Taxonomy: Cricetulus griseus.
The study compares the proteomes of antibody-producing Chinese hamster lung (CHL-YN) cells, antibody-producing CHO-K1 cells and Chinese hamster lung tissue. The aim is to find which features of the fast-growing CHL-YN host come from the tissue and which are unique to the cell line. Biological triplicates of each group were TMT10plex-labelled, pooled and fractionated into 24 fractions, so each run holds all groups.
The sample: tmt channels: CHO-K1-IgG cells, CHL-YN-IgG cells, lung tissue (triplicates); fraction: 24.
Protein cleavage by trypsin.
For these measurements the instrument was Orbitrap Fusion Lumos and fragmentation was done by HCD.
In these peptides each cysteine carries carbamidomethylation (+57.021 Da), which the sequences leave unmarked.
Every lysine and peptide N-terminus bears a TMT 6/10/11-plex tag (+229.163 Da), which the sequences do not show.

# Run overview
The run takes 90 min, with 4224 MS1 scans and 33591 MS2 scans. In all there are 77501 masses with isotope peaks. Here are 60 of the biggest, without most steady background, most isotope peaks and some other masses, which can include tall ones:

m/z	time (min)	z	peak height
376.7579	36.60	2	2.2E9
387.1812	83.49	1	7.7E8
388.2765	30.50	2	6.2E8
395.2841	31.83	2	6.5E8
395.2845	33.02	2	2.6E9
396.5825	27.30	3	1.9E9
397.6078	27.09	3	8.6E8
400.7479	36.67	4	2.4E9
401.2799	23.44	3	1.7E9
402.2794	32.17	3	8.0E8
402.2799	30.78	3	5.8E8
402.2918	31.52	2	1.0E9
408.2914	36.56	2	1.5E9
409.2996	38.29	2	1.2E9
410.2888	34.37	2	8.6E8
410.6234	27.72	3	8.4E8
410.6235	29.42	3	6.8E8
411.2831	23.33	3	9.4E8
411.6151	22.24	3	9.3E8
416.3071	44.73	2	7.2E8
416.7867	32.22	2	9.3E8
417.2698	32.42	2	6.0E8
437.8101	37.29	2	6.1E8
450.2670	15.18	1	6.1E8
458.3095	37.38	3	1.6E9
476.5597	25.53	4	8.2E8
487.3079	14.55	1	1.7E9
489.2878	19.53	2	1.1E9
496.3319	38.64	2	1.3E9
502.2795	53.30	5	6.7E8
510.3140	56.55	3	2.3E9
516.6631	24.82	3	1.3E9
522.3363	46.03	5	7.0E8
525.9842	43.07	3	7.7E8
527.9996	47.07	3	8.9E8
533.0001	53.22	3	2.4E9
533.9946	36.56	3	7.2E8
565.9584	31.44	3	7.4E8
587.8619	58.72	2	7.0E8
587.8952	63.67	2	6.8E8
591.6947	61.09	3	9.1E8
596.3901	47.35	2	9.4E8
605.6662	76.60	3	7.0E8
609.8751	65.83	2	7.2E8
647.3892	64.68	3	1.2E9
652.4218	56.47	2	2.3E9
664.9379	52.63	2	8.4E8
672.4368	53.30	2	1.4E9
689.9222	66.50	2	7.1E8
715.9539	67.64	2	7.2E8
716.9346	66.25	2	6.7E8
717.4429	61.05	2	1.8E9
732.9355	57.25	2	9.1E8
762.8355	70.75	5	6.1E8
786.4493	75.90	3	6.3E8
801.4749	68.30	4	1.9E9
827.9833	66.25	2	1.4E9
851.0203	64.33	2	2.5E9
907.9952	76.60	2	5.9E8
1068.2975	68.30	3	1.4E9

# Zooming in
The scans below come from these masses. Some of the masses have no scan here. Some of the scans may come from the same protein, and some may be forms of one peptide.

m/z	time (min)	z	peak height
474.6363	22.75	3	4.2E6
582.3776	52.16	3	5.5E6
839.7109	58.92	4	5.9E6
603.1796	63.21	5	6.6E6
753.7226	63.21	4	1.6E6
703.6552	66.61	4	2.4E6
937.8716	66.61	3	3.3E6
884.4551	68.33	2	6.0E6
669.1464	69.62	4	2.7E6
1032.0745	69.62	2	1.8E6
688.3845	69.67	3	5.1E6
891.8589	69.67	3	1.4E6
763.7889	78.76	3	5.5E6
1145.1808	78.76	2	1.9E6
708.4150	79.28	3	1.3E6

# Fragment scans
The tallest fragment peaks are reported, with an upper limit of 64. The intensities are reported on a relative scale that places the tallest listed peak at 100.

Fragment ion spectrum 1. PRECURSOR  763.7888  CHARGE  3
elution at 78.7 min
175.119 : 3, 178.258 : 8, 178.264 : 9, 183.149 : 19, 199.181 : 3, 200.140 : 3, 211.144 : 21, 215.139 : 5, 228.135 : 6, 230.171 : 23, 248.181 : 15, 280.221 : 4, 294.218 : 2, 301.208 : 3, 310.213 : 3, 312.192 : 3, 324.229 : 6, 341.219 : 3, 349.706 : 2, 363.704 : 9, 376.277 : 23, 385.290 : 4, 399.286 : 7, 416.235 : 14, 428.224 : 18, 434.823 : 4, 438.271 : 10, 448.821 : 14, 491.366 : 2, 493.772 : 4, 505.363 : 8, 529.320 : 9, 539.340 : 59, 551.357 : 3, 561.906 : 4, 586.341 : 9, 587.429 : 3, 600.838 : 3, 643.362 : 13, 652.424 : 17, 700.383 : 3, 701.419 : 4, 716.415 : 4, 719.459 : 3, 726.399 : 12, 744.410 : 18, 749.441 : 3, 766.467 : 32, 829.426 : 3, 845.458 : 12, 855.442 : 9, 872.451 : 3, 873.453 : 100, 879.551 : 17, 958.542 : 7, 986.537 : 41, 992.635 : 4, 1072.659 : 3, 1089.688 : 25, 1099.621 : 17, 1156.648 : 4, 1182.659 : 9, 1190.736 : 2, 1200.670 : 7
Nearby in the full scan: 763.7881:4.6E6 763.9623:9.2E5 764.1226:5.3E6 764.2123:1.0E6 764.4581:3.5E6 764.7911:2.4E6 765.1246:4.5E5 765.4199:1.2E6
Best match: ADLGGTEILTPLLNIYK
Certainty: 0.99
Source protein: a variant or close relative of von Willebrand factor A domain-containing protein 5A (LOC100763569, A0A9J7FSJ4)
Interpreted peaks:
175.119 : 3 "?", 178.258 : 8 "?", 178.264 : 9 "?", 183.149 : 19 "internal PL-CO", 199.181 : 3 "?", 200.140 : 3 "internal LN-CO", 211.144 : 21 "internal PL", 215.139 : 5 "internal LT", 228.135 : 6 "internal LN", 230.171 : 23 "cleaved tag", 248.181 : 15 "?", 280.221 : 4 "?", 294.218 : 2 "?", 301.208 : 3 "b1", 310.213 : 3 "?", 312.192 : 3 "internal LTP", 324.229 : 6 "internal PLL", 341.219 : 3 "internal LLN", 349.706 : 2 "?", 363.704 : 9 "?", 376.277 : 23 "y1", 385.290 : 4 "?", 399.286 : 7 "?", 416.235 : 14 "b2", 428.224 : 18 "?", 434.823 : 4 "?", 438.271 : 10 "internal PLLN", 448.821 : 14 "?", 491.366 : 2 "?", 493.772 : 4 "?", 505.363 : 8 "?", 529.320 : 9 "b3", 539.340 : 59 "y2", 551.357 : 3 "internal PLLNI", 561.906 : 4 "?", 586.341 : 9 "b4", 587.429 : 3 "?", 600.838 : 3 "?", 643.362 : 13 "b5", 652.424 : 17 "y3", 700.383 : 3 "?", 701.419 : 4 "?", 716.415 : 4 "a6", 719.459 : 3 "?", 726.399 : 12 "b6-H2O", 744.410 : 18 "b6", 749.441 : 3 "y4-NH3", 766.467 : 32 "y4", 829.426 : 3 "?", 845.458 : 12 "a7", 855.442 : 9 "b7-H2O", 872.451 : 3 "?", 873.453 : 100 "b7", 879.551 : 17 "y5", 958.542 : 7 "a8", 986.537 : 41 "b8", 992.635 : 4 "y6", 1072.659 : 3 "y7-NH3", 1089.688 : 25 "y7", 1099.621 : 17 "b9", 1156.648 : 4 "?", 1182.659 : 9 "b10-H2O", 1190.736 : 2 "y8", 1200.670 : 7 "b10"

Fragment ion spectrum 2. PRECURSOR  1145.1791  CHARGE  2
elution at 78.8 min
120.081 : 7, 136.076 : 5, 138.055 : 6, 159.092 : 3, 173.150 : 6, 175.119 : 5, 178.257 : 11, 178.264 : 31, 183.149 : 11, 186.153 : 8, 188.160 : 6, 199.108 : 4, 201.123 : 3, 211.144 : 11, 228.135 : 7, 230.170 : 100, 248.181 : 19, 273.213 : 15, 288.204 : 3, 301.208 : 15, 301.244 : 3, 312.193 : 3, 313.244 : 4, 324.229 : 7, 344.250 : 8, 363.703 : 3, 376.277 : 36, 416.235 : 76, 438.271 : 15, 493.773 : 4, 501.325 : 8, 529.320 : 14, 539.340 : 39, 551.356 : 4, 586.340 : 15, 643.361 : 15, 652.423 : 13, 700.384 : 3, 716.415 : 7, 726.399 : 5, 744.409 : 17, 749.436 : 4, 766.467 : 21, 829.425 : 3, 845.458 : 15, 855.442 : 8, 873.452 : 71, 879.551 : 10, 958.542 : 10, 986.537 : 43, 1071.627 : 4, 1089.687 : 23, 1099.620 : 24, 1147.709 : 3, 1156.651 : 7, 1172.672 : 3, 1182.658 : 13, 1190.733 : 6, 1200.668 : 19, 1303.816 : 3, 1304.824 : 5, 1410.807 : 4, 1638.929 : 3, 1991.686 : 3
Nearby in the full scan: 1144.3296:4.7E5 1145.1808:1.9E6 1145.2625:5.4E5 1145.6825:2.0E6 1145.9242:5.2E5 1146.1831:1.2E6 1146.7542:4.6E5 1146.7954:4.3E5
The same neutral mass as scan 1, at another charge and at about the same time. Shared peaks include scan 1's b10, y1, y2, y3, y4, y5, y7 and y8.
Best match: ADLGGTEILTPLLNIYK
Certainty: 0.99
Source protein: a variant or close relative of von Willebrand factor A domain-containing protein 5A (LOC100763569, A0A9J7FSJ4)
Interpreted peaks:
120.081 : 7 "?", 136.076 : 5 "imm Y", 138.055 : 6 "?", 159.092 : 3 "?", 173.150 : 6 "?", 175.119 : 5 "?", 178.257 : 11 "?", 178.264 : 31 "?", 183.149 : 11 "internal PL-CO", 186.153 : 8 "?", 188.160 : 6 "?", 199.108 : 4 "internal TP", 201.123 : 3 "?", 211.144 : 11 "internal PL", 228.135 : 7 "internal LN", 230.170 : 100 "cleaved tag", 248.181 : 19 "?", 273.213 : 15 "a1", 288.204 : 3 "?", 301.208 : 15 "b1", 301.244 : 3 "?", 312.193 : 3 "internal LTP", 313.244 : 4 "?", 324.229 : 7 "internal PLL", 344.250 : 8 "?", 363.703 : 3 "?", 376.277 : 36 "y1", 416.235 : 76 "b2", 438.271 : 15 "internal PLLN", 493.773 : 4 "?", 501.325 : 8 "a3", 529.320 : 14 "b3", 539.340 : 39 "y2", 551.356 : 4 "internal PLLNI", 586.340 : 15 "b4", 643.361 : 15 "b5", 652.423 : 13 "y3", 700.384 : 3 "?", 716.415 : 7 "a6", 726.399 : 5 "b6-H2O", 744.409 : 17 "b6", 749.436 : 4 "y4-NH3", 766.467 : 21 "y4", 829.425 : 3 "?", 845.458 : 15 "a7", 855.442 : 8 "b7-H2O", 873.452 : 71 "b7", 879.551 : 10 "y5", 958.542 : 10 "a8", 986.537 : 43 "b8", 1071.627 : 4 "a9", 1089.687 : 23 "y7", 1099.620 : 24 "b9", 1147.709 : 3 "?", 1156.651 : 7 "?", 1172.672 : 3 "a10", 1182.658 : 13 "b10-H2O", 1190.733 : 6 "y8", 1200.668 : 19 "b10", 1303.816 : 3 "y9", 1304.824 : 5 "y9 isotope", 1410.807 : 4 "b12", 1638.929 : 3 "?", 1991.686 : 3 "?"

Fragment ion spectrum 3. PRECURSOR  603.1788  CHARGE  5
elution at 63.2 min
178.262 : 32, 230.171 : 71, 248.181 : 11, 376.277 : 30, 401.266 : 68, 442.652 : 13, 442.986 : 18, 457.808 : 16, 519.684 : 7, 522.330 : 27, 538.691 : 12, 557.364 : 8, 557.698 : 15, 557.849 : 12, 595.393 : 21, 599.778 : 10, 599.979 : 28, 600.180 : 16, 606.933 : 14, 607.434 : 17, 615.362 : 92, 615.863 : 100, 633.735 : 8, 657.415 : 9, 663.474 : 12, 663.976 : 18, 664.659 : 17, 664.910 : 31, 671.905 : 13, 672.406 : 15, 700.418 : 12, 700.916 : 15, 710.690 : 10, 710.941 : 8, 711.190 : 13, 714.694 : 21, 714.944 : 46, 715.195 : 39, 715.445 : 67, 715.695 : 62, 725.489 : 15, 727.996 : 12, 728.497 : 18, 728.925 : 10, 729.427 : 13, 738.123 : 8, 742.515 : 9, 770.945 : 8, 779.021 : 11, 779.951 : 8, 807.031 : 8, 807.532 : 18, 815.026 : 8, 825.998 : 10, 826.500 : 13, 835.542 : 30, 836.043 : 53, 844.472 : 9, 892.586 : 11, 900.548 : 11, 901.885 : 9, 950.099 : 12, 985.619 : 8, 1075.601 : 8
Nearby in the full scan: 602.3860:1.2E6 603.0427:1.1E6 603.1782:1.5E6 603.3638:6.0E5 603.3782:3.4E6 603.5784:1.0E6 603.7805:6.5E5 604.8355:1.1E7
Best match: VKDLEADLGGTEILKPLRK
Certainty: 0.99
Source protein: von Willebrand factor A domain-containing protein 5A (LOC100763569, A0A9J7FSJ4)
Interpreted peaks:
178.262 : 32 "?", 230.171 : 71 "cleaved tag", 248.181 : 11 "?", 376.277 : 30 "y1", 401.266 : 68 "b3 2+", 442.652 : 13 "y7 3+", 442.986 : 18 "y7 3+ isotope", 457.808 : 16 "b4 2+", 519.684 : 7 "?", 522.330 : 27 "b5 2+", 538.691 : 12 "?", 557.364 : 8 "y11 3+", 557.698 : 15 "y11 3+ isotope", 557.849 : 12 "b6 2+", 595.393 : 21 "?", 599.778 : 10 "precursor-NH3 5+", 599.979 : 28 "precursor-NH3 5+ isotope", 600.180 : 16 "precursor-NH3 5+ 2nd isotope", 606.933 : 14 "y6 2+", 607.434 : 17 "y6 2+ isotope", 615.362 : 92 "b7 2+", 615.863 : 100 "b7 2+ isotope", 633.735 : 8 "?", 657.415 : 9 "?", 663.474 : 12 "y7 2+", 663.976 : 18 "y7 2+ isotope", 664.659 : 17 "?", 664.910 : 31 "?", 671.905 : 13 "b8 2+", 672.406 : 15 "b8 2+ isotope", 700.418 : 12 "b9 2+", 700.916 : 15 "b9 2+ isotope", 710.690 : 10 "?", 710.941 : 8 "?", 711.190 : 13 "?", 714.694 : 21 "?", 714.944 : 46 "?", 715.195 : 39 "?", 715.445 : 67 "?", 715.695 : 62 "?", 725.489 : 15 "y4-NH3", 727.996 : 12 "y8 2+", 728.497 : 18 "y8 2+ isotope", 728.925 : 10 "b10 2+", 729.427 : 13 "b10 2+ isotope", 738.123 : 8 "?", 742.515 : 9 "y4", 770.945 : 8 "?", 779.021 : 11 "?", 779.951 : 8 "?", 807.031 : 8 "y10 2+", 807.532 : 18 "?", 815.026 : 8 "?", 825.998 : 10 "?", 826.500 : 13 "?", 835.542 : 30 "y11 2+", 836.043 : 53 "y11 2+ isotope", 844.472 : 9 "?", 892.586 : 11 "?", 900.548 : 11 "?", 901.885 : 9 "?", 950.099 : 12 "?", 985.619 : 8 "?", 1075.601 : 8 "?"

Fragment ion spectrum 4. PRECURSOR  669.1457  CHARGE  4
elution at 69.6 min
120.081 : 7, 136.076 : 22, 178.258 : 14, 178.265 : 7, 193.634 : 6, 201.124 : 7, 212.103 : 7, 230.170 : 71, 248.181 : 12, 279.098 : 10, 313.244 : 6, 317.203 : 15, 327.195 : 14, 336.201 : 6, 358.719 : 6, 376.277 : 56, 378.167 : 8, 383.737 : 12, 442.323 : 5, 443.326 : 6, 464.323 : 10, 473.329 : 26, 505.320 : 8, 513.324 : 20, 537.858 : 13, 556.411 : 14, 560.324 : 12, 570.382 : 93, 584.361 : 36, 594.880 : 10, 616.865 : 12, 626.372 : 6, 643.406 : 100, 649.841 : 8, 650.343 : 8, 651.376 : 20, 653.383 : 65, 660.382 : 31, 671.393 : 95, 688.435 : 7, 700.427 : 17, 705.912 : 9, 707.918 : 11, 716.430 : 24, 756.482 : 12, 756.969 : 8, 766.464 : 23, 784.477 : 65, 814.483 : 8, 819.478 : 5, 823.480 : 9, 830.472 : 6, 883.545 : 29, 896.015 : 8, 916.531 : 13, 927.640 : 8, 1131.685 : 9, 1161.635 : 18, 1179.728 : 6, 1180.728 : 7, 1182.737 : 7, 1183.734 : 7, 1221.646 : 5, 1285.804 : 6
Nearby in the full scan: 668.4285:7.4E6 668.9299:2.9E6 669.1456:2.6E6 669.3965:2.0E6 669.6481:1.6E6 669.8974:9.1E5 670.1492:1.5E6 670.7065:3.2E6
Best match: SPVASIVYDLNPNFKPPK
Certainty: 0.99
Source protein: Asparagine--tRNA ligase, cytoplasmic (Nars1, A0A8C2NAQ1)
Interpreted peaks:
120.081 : 7 "imm F", 136.076 : 22 "imm Y", 178.258 : 14 "?", 178.265 : 7 "?", 193.634 : 6 "?", 201.124 : 7 "internal SI", 212.103 : 7 "internal NP", 230.170 : 71 "cleaved tag", 248.181 : 12 "?", 279.098 : 10 "internal YD", 313.244 : 6 "?", 317.203 : 15 "b1", 327.195 : 14 "?", 336.201 : 6 "?", 358.719 : 6 "?", 376.277 : 56 "y1", 378.167 : 8 "internal VYD", 383.737 : 12 "?", 442.323 : 5 "?", 443.326 : 6 "?", 464.323 : 10 "y4 2+", 473.329 : 26 "y2", 505.320 : 8 "?", 513.324 : 20 "b3", 537.858 : 13 "y5 2+", 556.411 : 14 "?", 560.324 : 12 "?", 570.382 : 93 "y3", 584.361 : 36 "b4", 594.880 : 10 "y6 2+", 616.865 : 12 "?", 626.372 : 6 "?", 643.406 : 100 "y7 2+", 649.841 : 8 "?", 650.343 : 8 "?", 651.376 : 20 "?", 653.383 : 65 "b5-H2O", 660.382 : 31 "?", 671.393 : 95 "b5", 688.435 : 7 "?", 700.427 : 17 "y8 2+", 705.912 : 9 "?", 707.918 : 11 "?", 716.430 : 24 "internal PNFK", 756.482 : 12 "a6", 756.969 : 8 "y9 2+", 766.464 : 23 "b6-H2O", 784.477 : 65 "b6", 814.483 : 8 "y10 2+", 819.478 : 5 "?", 823.480 : 9 "?", 830.472 : 6 "?", 883.545 : 29 "b7", 896.015 : 8 "y11 2+", 916.531 : 13 "?", 927.640 : 8 "y4", 1131.685 : 9 "?", 1161.635 : 18 "b9", 1179.728 : 6 "?", 1180.728 : 7 "?", 1182.737 : 7 "?", 1183.734 : 7 "?", 1221.646 : 5 "?", 1285.804 : 6 "y7"

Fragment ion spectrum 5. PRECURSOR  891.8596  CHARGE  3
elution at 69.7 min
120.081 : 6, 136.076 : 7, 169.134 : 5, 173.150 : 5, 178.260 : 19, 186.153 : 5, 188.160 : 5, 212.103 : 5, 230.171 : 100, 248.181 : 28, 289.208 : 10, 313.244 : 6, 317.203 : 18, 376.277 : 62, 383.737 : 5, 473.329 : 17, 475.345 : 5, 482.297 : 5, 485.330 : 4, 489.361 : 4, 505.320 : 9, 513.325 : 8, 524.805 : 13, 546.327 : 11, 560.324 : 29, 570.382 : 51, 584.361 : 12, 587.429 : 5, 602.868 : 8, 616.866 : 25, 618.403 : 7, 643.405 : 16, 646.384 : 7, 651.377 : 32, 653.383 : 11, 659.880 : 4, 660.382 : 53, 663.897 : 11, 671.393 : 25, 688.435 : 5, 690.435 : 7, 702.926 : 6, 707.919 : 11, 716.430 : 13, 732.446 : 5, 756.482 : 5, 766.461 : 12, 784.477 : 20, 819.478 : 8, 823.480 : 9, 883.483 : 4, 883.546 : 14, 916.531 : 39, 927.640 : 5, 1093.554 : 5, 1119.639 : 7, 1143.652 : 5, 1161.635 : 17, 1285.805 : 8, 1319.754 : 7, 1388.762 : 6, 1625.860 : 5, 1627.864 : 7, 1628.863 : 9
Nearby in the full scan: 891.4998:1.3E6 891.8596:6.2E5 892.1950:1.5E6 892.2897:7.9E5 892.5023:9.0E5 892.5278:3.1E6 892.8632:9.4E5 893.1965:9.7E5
Same neutral mass as scan 4, in a different charge state and at about the same time. The peaks in common include that scan's b7, b9, y1, y2, y3, y4, y7 and y7 2+.
Best match: SPVASIVYDLNPNFKPPK
Certainty: 0.99
Source protein: Asparagine--tRNA ligase, cytoplasmic (Nars1, A0A8C2NAQ1)
Interpreted peaks:
120.081 : 6 "imm F", 136.076 : 7 "imm Y", 169.134 : 5 "?", 173.150 : 5 "?", 178.260 : 19 "?", 186.153 : 5 "?", 188.160 : 5 "?", 212.103 : 5 "?", 230.171 : 100 "cleaved tag", 248.181 : 28 "?", 289.208 : 10 "a1", 313.244 : 6 "?", 317.203 : 18 "b1", 376.277 : 62 "y1", 383.737 : 5 "?", 473.329 : 17 "y2", 475.345 : 5 "?", 482.297 : 5 "?", 485.330 : 4 "a3", 489.361 : 4 "?", 505.320 : 9 "?", 513.325 : 8 "b3", 524.805 : 13 "?", 546.327 : 11 "?", 560.324 : 29 "?", 570.382 : 51 "y3", 584.361 : 12 "b4", 587.429 : 5 "?", 602.868 : 8 "?", 616.866 : 25 "?", 618.403 : 7 "?", 643.405 : 16 "y7 2+", 646.384 : 7 "?", 651.377 : 32 "?", 653.383 : 11 "b5-H2O", 659.880 : 4 "?", 660.382 : 53 "?", 663.897 : 11 "?", 671.393 : 25 "b5", 688.435 : 5 "?", 690.435 : 7 "?", 702.926 : 6 "?", 707.919 : 11 "?", 716.430 : 13 "internal PNFK", 732.446 : 5 "?", 756.482 : 5 "a6", 766.461 : 12 "b6-H2O", 784.477 : 20 "b6", 819.478 : 8 "?", 823.480 : 9 "?", 883.483 : 4 "?", 883.546 : 14 "b7", 916.531 : 39 "?", 927.640 : 5 "y4", 1093.554 : 5 "?", 1119.639 : 7 "?", 1143.652 : 5 "?", 1161.635 : 17 "b9", 1285.805 : 8 "y7", 1319.754 : 7 "?", 1388.762 : 6 "b11", 1625.860 : 5 "?", 1627.864 : 7 "?", 1628.863 : 9 "?"

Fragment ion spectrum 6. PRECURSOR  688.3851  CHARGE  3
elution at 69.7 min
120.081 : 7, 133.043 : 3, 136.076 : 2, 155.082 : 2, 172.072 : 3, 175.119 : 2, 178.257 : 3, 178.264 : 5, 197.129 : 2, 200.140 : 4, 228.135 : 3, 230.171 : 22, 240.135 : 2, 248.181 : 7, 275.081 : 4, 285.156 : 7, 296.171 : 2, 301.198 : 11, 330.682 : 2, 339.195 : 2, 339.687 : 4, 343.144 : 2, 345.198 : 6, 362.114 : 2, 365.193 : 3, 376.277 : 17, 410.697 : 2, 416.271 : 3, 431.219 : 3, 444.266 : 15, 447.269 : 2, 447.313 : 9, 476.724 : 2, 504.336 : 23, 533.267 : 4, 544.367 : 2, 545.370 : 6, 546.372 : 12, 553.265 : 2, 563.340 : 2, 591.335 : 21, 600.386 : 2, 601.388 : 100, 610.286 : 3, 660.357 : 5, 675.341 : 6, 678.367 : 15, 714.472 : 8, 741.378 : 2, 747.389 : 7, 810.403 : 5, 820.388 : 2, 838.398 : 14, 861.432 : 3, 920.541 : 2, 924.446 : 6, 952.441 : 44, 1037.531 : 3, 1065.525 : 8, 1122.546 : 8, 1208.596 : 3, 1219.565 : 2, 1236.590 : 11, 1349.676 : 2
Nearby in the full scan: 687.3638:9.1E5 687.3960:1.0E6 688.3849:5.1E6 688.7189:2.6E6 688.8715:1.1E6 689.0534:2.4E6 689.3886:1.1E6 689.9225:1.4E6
Best match: DVFSCNIGNLLPGAK
Certainty: 0.99
Source protein: von Willebrand factor A domain-containing protein 5A (LOC100763569, A0A9J7FSJ4)
Interpreted peaks:
120.081 : 7 "imm F", 133.043 : 3 "imm C(cam)", 136.076 : 2 "?", 155.082 : 2 "internal PG", 172.072 : 3 "internal GN", 175.119 : 2 "?", 178.257 : 3 "?", 178.264 : 5 "?", 197.129 : 2 "?", 200.140 : 4 "internal NI-CO", 228.135 : 3 "internal NI", 230.171 : 22 "cleaved tag", 240.135 : 2 "?", 248.181 : 7 "?", 275.081 : 4 "internal CN", 285.156 : 7 "internal NIG", 296.171 : 2 "?", 301.198 : 11 "y4 2+", 330.682 : 2 "?", 339.195 : 2 "?", 339.687 : 4 "?", 343.144 : 2 "?", 345.198 : 6 "b1", 362.114 : 2 "internal SCN", 365.193 : 3 "?", 376.277 : 17 "y1", 410.697 : 2 "?", 416.271 : 3 "a2", 431.219 : 3 "?", 444.266 : 15 "b2", 447.269 : 2 "?", 447.313 : 9 "y2", 476.724 : 2 "?", 504.336 : 23 "y3", 533.267 : 4 "?", 544.367 : 2 "?", 545.370 : 6 "?", 546.372 : 12 "?", 553.265 : 2 "?", 563.340 : 2 "a3", 591.335 : 21 "b3", 600.386 : 2 "?", 601.388 : 100 "y4", 610.286 : 3 "?", 660.357 : 5 "b4-H2O", 675.341 : 6 "?", 678.367 : 15 "b4", 714.472 : 8 "y5", 741.378 : 2 "?", 747.389 : 7 "?", 810.403 : 5 "a5", 820.388 : 2 "b5-H2O", 838.398 : 14 "b5", 861.432 : 3 "?", 920.541 : 2 "?", 924.446 : 6 "a6", 952.441 : 44 "b6", 1037.531 : 3 "a7", 1065.525 : 8 "b7", 1122.546 : 8 "b8", 1208.596 : 3 "a9", 1219.565 : 2 "b9-NH3", 1236.590 : 11 "b9", 1349.676 : 2 "b10"

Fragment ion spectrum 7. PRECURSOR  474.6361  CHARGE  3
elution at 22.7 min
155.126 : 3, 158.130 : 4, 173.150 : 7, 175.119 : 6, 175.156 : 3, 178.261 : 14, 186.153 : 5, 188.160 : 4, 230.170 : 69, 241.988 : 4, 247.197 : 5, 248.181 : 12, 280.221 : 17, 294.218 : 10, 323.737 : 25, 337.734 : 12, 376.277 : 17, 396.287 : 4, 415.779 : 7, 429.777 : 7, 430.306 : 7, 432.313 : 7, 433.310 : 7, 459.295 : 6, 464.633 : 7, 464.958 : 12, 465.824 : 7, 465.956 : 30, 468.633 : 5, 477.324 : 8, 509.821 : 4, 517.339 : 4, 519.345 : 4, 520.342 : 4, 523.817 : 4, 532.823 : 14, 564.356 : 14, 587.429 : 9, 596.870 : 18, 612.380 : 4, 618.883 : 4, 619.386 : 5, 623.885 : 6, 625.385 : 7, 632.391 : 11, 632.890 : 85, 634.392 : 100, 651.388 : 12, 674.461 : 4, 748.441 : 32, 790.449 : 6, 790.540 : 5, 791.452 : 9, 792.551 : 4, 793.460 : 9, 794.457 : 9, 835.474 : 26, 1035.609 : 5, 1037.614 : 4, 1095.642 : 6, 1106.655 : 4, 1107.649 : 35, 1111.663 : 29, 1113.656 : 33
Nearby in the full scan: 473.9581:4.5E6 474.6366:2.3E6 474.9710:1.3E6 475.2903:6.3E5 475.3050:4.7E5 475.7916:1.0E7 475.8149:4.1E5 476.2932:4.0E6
Best match: KSPSSTK
Certainty: 0.99
Source protein: von Willebrand factor A domain-containing protein 5A (LOC100763569, A0A9J7FSJ4)
Interpreted peaks:
155.126 : 3 "?", 158.130 : 4 "?", 173.150 : 7 "?", 175.119 : 6 "?", 175.156 : 3 "?", 178.261 : 14 "?", 186.153 : 5 "?", 188.160 : 4 "?", 230.170 : 69 "cleaved tag", 241.988 : 4 "?", 247.197 : 5 "?", 248.181 : 12 "?", 280.221 : 17 "?", 294.218 : 10 "b1 2+", 323.737 : 25 "?", 337.734 : 12 "b2 2+", 376.277 : 17 "y1", 396.287 : 4 "?", 415.779 : 7 "?", 429.777 : 7 "b4 2+", 430.306 : 7 "?", 432.313 : 7 "?", 433.310 : 7 "?", 459.295 : 6 "?", 464.633 : 7 "?", 464.958 : 12 "?", 465.824 : 7 "?", 465.956 : 30 "?", 468.633 : 5 "precursor-H2O 3+", 477.324 : 8 "y2", 509.821 : 4 "?", 517.339 : 4 "?", 519.345 : 4 "?", 520.342 : 4 "?", 523.817 : 4 "b6 2+", 532.823 : 14 "?", 564.356 : 14 "y3", 587.429 : 9 "b1", 596.870 : 18 "?", 612.380 : 4 "?", 618.883 : 4 "?", 619.386 : 5 "?", 623.885 : 6 "?", 625.385 : 7 "?", 632.391 : 11 "?", 632.890 : 85 "?", 634.392 : 100 "?", 651.388 : 12 "y4", 674.461 : 4 "b2", 748.441 : 32 "y5", 790.449 : 6 "?", 790.540 : 5 "?", 791.452 : 9 "?", 792.551 : 4 "?", 793.460 : 9 "?", 794.457 : 9 "?", 835.474 : 26 "y6", 1035.609 : 5 "?", 1037.614 : 4 "?", 1095.642 : 6 "?", 1106.655 : 4 "?", 1107.649 : 35 "?", 1111.663 : 29 "?", 1113.656 : 33 "?"

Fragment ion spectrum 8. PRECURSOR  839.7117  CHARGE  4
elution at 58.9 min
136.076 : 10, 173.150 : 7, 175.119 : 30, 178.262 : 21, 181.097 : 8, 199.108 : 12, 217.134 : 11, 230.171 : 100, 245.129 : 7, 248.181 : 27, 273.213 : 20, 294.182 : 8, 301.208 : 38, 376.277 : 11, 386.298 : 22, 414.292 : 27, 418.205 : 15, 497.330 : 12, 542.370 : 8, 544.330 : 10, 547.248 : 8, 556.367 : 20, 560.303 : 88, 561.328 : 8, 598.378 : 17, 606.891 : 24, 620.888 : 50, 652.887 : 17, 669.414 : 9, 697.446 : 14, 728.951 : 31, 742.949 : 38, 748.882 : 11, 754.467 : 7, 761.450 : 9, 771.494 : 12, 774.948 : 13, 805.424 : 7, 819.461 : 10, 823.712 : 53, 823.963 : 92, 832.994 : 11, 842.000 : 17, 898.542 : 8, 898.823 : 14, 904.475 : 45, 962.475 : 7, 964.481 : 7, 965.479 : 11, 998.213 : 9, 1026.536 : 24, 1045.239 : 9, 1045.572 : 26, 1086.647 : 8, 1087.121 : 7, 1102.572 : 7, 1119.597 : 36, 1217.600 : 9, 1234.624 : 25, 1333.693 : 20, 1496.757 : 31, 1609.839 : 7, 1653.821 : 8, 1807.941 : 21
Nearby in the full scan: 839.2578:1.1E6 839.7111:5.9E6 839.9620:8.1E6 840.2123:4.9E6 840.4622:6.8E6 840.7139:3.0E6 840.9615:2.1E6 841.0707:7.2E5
Best match: ALM[Oxidation]TVGKEPFPTIYVDSQKENER
Certainty: 0.99
Source protein: Asparagine--tRNA ligase, cytoplasmic (Nars1, A0A8C2NAQ1)
Interpreted peaks:
136.076 : 10 "imm Y", 173.150 : 7 "?", 175.119 : 30 "y1", 178.262 : 21 "?", 181.097 : 8 "internal PT-H2O", 199.108 : 12 "internal PT", 217.134 : 11 "internal PF-CO", 230.171 : 100 "cleaved tag", 245.129 : 7 "internal PF", 248.181 : 27 "?", 273.213 : 20 "a1", 294.182 : 8 "?", 301.208 : 38 "b1", 376.277 : 11 "?", 386.298 : 22 "a2", 414.292 : 27 "b2", 418.205 : 15 "y3", 497.330 : 12 "b3-CH4SO", 542.370 : 8 "?", 544.330 : 10 "internal GKE", 547.248 : 8 "y4", 556.367 : 20 "?", 560.303 : 88 "y7 2+", 561.328 : 8 "b3", 598.378 : 17 "b4-CH4SO", 606.891 : 24 "?", 620.888 : 50 "?", 652.887 : 17 "b8 2+", 669.414 : 9 "?", 697.446 : 14 "b5-CH4SO", 728.951 : 31 "?", 742.949 : 38 "?", 748.882 : 11 "y10 2+", 754.467 : 7 "b6-CH4SO", 761.450 : 9 "b5", 771.494 : 12 "?", 774.948 : 13 "b10 2+", 805.424 : 7 "y11 2+", 819.461 : 10 "?", 823.712 : 53 "precursor-CH4SO 4+", 823.963 : 92 "precursor-CH4SO 4+ isotope", 832.994 : 11 "?", 842.000 : 17 "?", 898.542 : 8 "?", 898.823 : 14 "y19 3+", 904.475 : 45 "y13 2+", 962.475 : 7 "?", 964.481 : 7 "?", 965.479 : 11 "?", 998.213 : 9 "?", 1026.536 : 24 "y15 2+", 1045.239 : 9 "?", 1045.572 : 26 "?", 1086.647 : 8 "?", 1087.121 : 7 "?", 1102.572 : 7 "y7-NH3", 1119.597 : 36 "y7", 1217.600 : 9 "y8-NH3", 1234.624 : 25 "y8", 1333.693 : 20 "y9", 1496.757 : 31 "y10", 1609.839 : 7 "y11", 1653.821 : 8 "?", 1807.941 : 21 "y13"

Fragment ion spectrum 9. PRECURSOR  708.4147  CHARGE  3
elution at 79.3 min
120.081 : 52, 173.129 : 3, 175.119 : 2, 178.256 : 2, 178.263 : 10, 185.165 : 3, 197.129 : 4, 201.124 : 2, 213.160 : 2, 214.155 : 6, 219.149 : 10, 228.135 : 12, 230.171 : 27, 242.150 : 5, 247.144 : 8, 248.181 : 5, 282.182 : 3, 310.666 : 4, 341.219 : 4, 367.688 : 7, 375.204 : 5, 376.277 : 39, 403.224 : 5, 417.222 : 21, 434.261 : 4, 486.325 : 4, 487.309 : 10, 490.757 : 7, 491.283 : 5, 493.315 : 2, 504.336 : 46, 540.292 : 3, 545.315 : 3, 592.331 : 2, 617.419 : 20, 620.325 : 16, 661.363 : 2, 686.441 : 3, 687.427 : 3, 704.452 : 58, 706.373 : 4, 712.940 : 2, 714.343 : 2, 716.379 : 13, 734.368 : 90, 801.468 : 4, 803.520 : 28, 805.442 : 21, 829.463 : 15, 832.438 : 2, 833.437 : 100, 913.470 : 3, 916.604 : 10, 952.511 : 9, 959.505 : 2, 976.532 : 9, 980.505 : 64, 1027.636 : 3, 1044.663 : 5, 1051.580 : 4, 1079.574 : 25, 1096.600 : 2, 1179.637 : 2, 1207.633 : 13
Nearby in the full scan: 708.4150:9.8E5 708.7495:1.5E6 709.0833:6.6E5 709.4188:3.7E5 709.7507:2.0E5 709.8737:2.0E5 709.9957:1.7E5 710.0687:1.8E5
Best match: GFGENVFVQLVSLQK
Certainty: 0.99
Source protein: von Willebrand factor A domain-containing protein 5A (LOC100763569, A0A9J7FSJ4)
Interpreted peaks:
120.081 : 52 "imm F", 173.129 : 3 "internal SL-CO", 175.119 : 2 "?", 178.256 : 2 "?", 178.263 : 10 "?", 185.165 : 3 "internal LV-CO", 197.129 : 4 "?", 201.124 : 2 "internal SL", 213.160 : 2 "internal LV", 214.155 : 6 "internal QL-CO", 219.149 : 10 "internal VF-CO", 228.135 : 12 "internal VQ", 230.171 : 27 "cleaved tag", 242.150 : 5 "internal QL", 247.144 : 8 "internal VF", 248.181 : 5 "?", 282.182 : 3 "?", 310.666 : 4 "?", 341.219 : 4 "internal VQL", 367.688 : 7 "?", 375.204 : 5 "internal FVQ", 376.277 : 39 "y1", 403.224 : 5 "?", 417.222 : 21 "?", 434.261 : 4 "b2", 486.325 : 4 "y2-H2O", 487.309 : 10 "y2-NH3", 490.757 : 7 "?", 491.283 : 5 "b3", 493.315 : 2 "?", 504.336 : 46 "y2", 540.292 : 3 "?", 545.315 : 3 "?", 592.331 : 2 "a4", 617.419 : 20 "y3", 620.325 : 16 "b4", 661.363 : 2 "?", 686.441 : 3 "y4-H2O", 687.427 : 3 "y4-NH3", 704.452 : 58 "y4", 706.373 : 4 "a5", 712.940 : 2 "?", 714.343 : 2 "?", 716.379 : 13 "?", 734.368 : 90 "b5", 801.468 : 4 "?", 803.520 : 28 "y5", 805.442 : 21 "a6", 829.463 : 15 "?", 832.438 : 2 "?", 833.437 : 100 "b6", 913.470 : 3 "?", 916.604 : 10 "y6", 952.511 : 9 "a7", 959.505 : 2 "?", 976.532 : 9 "?", 980.505 : 64 "b7", 1027.636 : 3 "y7-NH3", 1044.663 : 5 "y7", 1051.580 : 4 "a8", 1079.574 : 25 "b8", 1096.600 : 2 "?", 1179.637 : 2 "a9", 1207.633 : 13 "b9"

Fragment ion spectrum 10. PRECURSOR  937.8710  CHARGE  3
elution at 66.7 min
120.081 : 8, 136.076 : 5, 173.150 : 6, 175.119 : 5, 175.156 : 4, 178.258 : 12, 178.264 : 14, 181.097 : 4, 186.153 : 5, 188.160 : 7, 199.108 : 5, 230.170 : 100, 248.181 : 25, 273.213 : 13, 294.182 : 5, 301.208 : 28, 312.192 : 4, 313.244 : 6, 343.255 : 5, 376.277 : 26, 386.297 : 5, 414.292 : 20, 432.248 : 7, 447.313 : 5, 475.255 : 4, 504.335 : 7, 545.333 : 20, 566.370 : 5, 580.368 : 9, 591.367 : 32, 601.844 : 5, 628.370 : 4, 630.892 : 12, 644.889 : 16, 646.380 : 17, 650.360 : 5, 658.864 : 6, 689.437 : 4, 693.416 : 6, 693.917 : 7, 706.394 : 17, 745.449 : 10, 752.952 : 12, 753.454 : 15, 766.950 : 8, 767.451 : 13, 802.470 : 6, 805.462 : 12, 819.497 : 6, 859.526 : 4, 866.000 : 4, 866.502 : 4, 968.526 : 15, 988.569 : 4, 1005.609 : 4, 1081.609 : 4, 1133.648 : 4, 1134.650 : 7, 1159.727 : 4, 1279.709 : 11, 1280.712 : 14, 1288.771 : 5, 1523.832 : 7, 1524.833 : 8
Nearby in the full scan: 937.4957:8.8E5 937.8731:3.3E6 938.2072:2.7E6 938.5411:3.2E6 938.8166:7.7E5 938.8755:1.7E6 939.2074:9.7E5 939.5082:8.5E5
Best match: ALMTVGKEPFPTIYVDSQK
Certainty: 0.99
Source protein: Asparagine--tRNA ligase, cytoplasmic (Nars1, A0A8C2NAQ1)
Interpreted peaks:
120.081 : 8 "imm F", 136.076 : 5 "imm Y", 173.150 : 6 "?", 175.119 : 5 "?", 175.156 : 4 "?", 178.258 : 12 "?", 178.264 : 14 "?", 181.097 : 4 "internal PT-H2O", 186.153 : 5 "?", 188.160 : 7 "?", 199.108 : 5 "internal PT", 230.170 : 100 "cleaved tag", 248.181 : 25 "?", 273.213 : 13 "a1", 294.182 : 5 "internal PTI-H2O", 301.208 : 28 "b1", 312.192 : 4 "internal PTI", 313.244 : 6 "?", 343.255 : 5 "?", 376.277 : 26 "y1", 386.297 : 5 "a2", 414.292 : 20 "b2", 432.248 : 7 "?", 447.313 : 5 "?", 475.255 : 4 "internal PTIY", 504.335 : 7 "y2", 545.333 : 20 "b3", 566.370 : 5 "?", 580.368 : 9 "b7 2+", 591.367 : 32 "y3", 601.844 : 5 "?", 628.370 : 4 "b4-H2O", 630.892 : 12 "?", 644.889 : 16 "b8 2+", 646.380 : 17 "b4", 650.360 : 5 "?", 658.864 : 6 "?", 689.437 : 4 "?", 693.416 : 6 "b9 2+", 693.917 : 7 "b9 2+ isotope", 706.394 : 17 "y4", 745.449 : 10 "b5", 752.952 : 12 "?", 753.454 : 15 "?", 766.950 : 8 "b10 2+", 767.451 : 13 "b10 2+ isotope", 802.470 : 6 "b6", 805.462 : 12 "y5", 819.497 : 6 "?", 859.526 : 4 "?", 866.000 : 4 "b12 2+", 866.502 : 4 "b12 2+ isotope", 968.526 : 15 "y6", 988.569 : 4 "?", 1005.609 : 4 "?", 1081.609 : 4 "y7", 1133.648 : 4 "?", 1134.650 : 7 "?", 1159.727 : 4 "b7", 1279.709 : 11 "y9", 1280.712 : 14 "y9 isotope", 1288.771 : 5 "b8", 1523.832 : 7 "y11", 1524.833 : 8 "y11 isotope"

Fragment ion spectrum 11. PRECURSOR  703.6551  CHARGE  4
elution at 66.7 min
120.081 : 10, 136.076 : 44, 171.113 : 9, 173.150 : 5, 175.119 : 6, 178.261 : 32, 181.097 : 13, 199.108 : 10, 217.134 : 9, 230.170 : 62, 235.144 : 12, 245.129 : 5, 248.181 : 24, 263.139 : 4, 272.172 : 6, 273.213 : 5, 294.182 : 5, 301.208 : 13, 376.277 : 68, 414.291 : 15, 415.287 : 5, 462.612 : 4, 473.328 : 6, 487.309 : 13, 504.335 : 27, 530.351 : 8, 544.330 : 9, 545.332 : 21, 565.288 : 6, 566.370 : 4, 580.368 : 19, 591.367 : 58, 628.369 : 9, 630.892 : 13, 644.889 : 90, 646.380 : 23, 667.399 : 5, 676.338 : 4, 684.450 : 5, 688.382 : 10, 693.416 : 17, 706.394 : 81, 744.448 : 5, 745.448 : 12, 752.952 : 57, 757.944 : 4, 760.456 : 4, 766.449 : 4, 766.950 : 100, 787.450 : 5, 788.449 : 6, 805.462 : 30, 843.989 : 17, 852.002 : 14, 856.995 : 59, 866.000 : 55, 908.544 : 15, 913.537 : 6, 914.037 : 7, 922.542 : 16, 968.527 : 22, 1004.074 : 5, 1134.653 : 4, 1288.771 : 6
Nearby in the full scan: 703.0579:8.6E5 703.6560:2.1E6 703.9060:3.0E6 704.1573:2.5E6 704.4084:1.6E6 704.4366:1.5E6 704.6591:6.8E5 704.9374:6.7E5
Same neutral mass as scan 10, at another charge and at about the same time. Recurring here: that scan's b10 2+, b12 2+, y1, y2, y3, y4, y5 and y6.
Best match: ALMTVGKEPFPTIYVDSQK
Certainty: 0.99
Source protein: Asparagine--tRNA ligase, cytoplasmic (Nars1, A0A8C2NAQ1)
Interpreted peaks:
120.081 : 10 "imm F", 136.076 : 44 "imm Y", 171.113 : 9 "internal PT-CO", 173.150 : 5 "?", 175.119 : 6 "?", 178.261 : 32 "?", 181.097 : 13 "internal PT-H2O", 199.108 : 10 "internal PT", 217.134 : 9 "internal PF-CO", 230.170 : 62 "cleaved tag", 235.144 : 12 "internal YV-CO", 245.129 : 5 "internal PF", 248.181 : 24 "?", 263.139 : 4 "internal YV", 272.172 : 6 "?", 273.213 : 5 "a1", 294.182 : 5 "?", 301.208 : 13 "b1", 376.277 : 68 "y1", 414.291 : 15 "b2", 415.287 : 5 "internal GK", 462.612 : 4 "?", 473.328 : 6 "?", 487.309 : 13 "y2-NH3", 504.335 : 27 "y2", 530.351 : 8 "?", 544.330 : 9 "internal GKE", 545.332 : 21 "b3", 565.288 : 6 "?", 566.370 : 4 "?", 580.368 : 19 "b7 2+", 591.367 : 58 "y3", 628.369 : 9 "b4-H2O", 630.892 : 13 "?", 644.889 : 90 "b8 2+", 646.380 : 23 "b4", 667.399 : 5 "?", 676.338 : 4 "?", 684.450 : 5 "?", 688.382 : 10 "y4-H2O", 693.416 : 17 "b9 2+", 706.394 : 81 "y4", 744.448 : 5 "?", 745.448 : 12 "b5", 752.952 : 57 "?", 757.944 : 4 "b10-H2O 2+", 760.456 : 4 "?", 766.449 : 4 "?", 766.950 : 100 "b10 2+", 787.450 : 5 "y5-H2O", 788.449 : 6 "?", 805.462 : 30 "y5", 843.989 : 17 "?", 852.002 : 14 "?", 856.995 : 59 "b12-H2O 2+", 866.000 : 55 "b12 2+", 908.544 : 15 "?", 913.537 : 6 "b13-H2O 2+", 914.037 : 7 "b13-NH3 2+", 922.542 : 16 "b13 2+", 968.527 : 22 "y6", 1004.074 : 5 "b14 2+", 1134.653 : 4 "?", 1288.771 : 6 "b8"

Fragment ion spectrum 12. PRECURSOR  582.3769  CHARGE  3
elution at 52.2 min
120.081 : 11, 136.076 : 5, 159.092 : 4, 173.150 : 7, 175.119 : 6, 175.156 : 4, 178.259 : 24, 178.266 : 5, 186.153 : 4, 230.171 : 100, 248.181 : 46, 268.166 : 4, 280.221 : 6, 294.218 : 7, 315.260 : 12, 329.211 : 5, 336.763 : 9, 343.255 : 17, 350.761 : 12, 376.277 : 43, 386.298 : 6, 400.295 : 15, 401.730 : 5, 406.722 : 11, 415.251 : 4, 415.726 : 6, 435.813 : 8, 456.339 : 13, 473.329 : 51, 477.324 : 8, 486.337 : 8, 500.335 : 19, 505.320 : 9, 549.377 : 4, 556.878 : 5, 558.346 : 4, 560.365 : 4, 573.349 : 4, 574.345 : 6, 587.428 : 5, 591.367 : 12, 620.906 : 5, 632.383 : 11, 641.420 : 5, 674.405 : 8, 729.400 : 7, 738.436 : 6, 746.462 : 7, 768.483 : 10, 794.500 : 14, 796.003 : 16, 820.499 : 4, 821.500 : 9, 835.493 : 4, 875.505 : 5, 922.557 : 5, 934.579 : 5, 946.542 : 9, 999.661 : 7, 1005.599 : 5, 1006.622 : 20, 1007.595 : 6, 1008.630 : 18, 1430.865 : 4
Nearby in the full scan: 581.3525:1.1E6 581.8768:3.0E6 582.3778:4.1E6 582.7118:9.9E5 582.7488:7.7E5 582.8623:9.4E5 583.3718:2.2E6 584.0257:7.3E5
Best match: KIVAELQEK
Certainty: 0.99
Source protein: von Willebrand factor A domain-containing protein 5A (LOC100763569, A0A9J7FSJ4)
Interpreted peaks:
120.081 : 11 "?", 136.076 : 5 "?", 159.092 : 4 "?", 173.150 : 7 "?", 175.119 : 6 "?", 175.156 : 4 "?", 178.259 : 24 "?", 178.266 : 5 "?", 186.153 : 4 "?", 230.171 : 100 "cleaved tag", 248.181 : 46 "?", 268.166 : 4 "?", 280.221 : 6 "?", 294.218 : 7 "b1 2+", 315.260 : 12 "?", 329.211 : 5 "?", 336.763 : 9 "?", 343.255 : 17 "?", 350.761 : 12 "b2 2+", 376.277 : 43 "y1", 386.298 : 6 "?", 400.295 : 15 "b3 2+", 401.730 : 5 "?", 406.722 : 11 "?", 415.251 : 4 "?", 415.726 : 6 "?", 435.813 : 8 "b4 2+", 456.339 : 13 "?", 473.329 : 51 "?", 477.324 : 8 "?", 486.337 : 8 "?", 500.335 : 19 "b5 2+", 505.320 : 9 "y2", 549.377 : 4 "?", 556.878 : 5 "b6 2+", 558.346 : 4 "?", 560.365 : 4 "?", 573.349 : 4 "?", 574.345 : 6 "?", 587.428 : 5 "b1", 591.367 : 12 "?", 620.906 : 5 "b7 2+", 632.383 : 11 "?", 641.420 : 5 "?", 674.405 : 8 "?", 729.400 : 7 "?", 738.436 : 6 "?", 746.462 : 7 "y4", 768.483 : 10 "?", 794.500 : 14 "?", 796.003 : 16 "?", 820.499 : 4 "?", 821.500 : 9 "?", 835.493 : 4 "?", 875.505 : 5 "y5", 922.557 : 5 "?", 934.579 : 5 "?", 946.542 : 9 "y6", 999.661 : 7 "b5", 1005.599 : 5 "?", 1006.622 : 20 "?", 1007.595 : 6 "?", 1008.630 : 18 "?", 1430.865 : 4 "?"

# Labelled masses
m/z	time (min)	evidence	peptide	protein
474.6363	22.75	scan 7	KSPSSTK	von Willebrand factor A domain-containing protein 5A (A0A9J7FSJ4)
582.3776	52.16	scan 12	KIVAELQEK	von Willebrand factor A domain-containing protein 5A (A0A9J7FSJ4)
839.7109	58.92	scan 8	ALM[Oxidation]TVGKEPFPTIYVDSQKENER	Nars1
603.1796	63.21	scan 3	VKDLEADLGGTEILKPLRK	von Willebrand factor A domain-containing protein 5A (A0A9J7FSJ4)
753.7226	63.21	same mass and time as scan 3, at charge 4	VKDLEADLGGTEILKPLRK	von Willebrand factor A domain-containing protein 5A (A0A9J7FSJ4)
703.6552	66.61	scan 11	ALMTVGKEPFPTIYVDSQK	Nars1
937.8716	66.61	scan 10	ALMTVGKEPFPTIYVDSQK	Nars1
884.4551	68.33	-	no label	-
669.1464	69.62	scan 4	SPVASIVYDLNPNFKPPK	Nars1
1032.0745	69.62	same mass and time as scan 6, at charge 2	DVFSCNIGNLLPGAK	von Willebrand factor A domain-containing protein 5A (A0A9J7FSJ4)
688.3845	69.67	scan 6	DVFSCNIGNLLPGAK	von Willebrand factor A domain-containing protein 5A (A0A9J7FSJ4)
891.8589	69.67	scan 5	SPVASIVYDLNPNFKPPK	Nars1
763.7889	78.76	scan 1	ADLGGTEILTPLLNIYK	a variant or close relative of von Willebrand factor A domain-containing protein 5A (A0A9J7FSJ4)
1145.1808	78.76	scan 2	ADLGGTEILTPLLNIYK	a variant or close relative of von Willebrand factor A domain-containing protein 5A (A0A9J7FSJ4)
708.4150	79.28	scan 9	GFGENVFVQLVSLQK	von Willebrand factor A domain-containing protein 5A (A0A9J7FSJ4)

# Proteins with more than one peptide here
- Scans 1, 2, 3, 6, 7, 9 and 12: 6 peptides of von Willebrand factor A domain-containing protein 5A (LOC100763569, A0A9J7FSJ4) or of its close relatives.
- Scans 4, 5, 8, 10 and 11: 3 peptides of Asparagine--tRNA ligase, cytoplasmic (Nars1, A0A8C2NAQ1). These scans cover residues 43-65 and 379-396 of its 559 residues.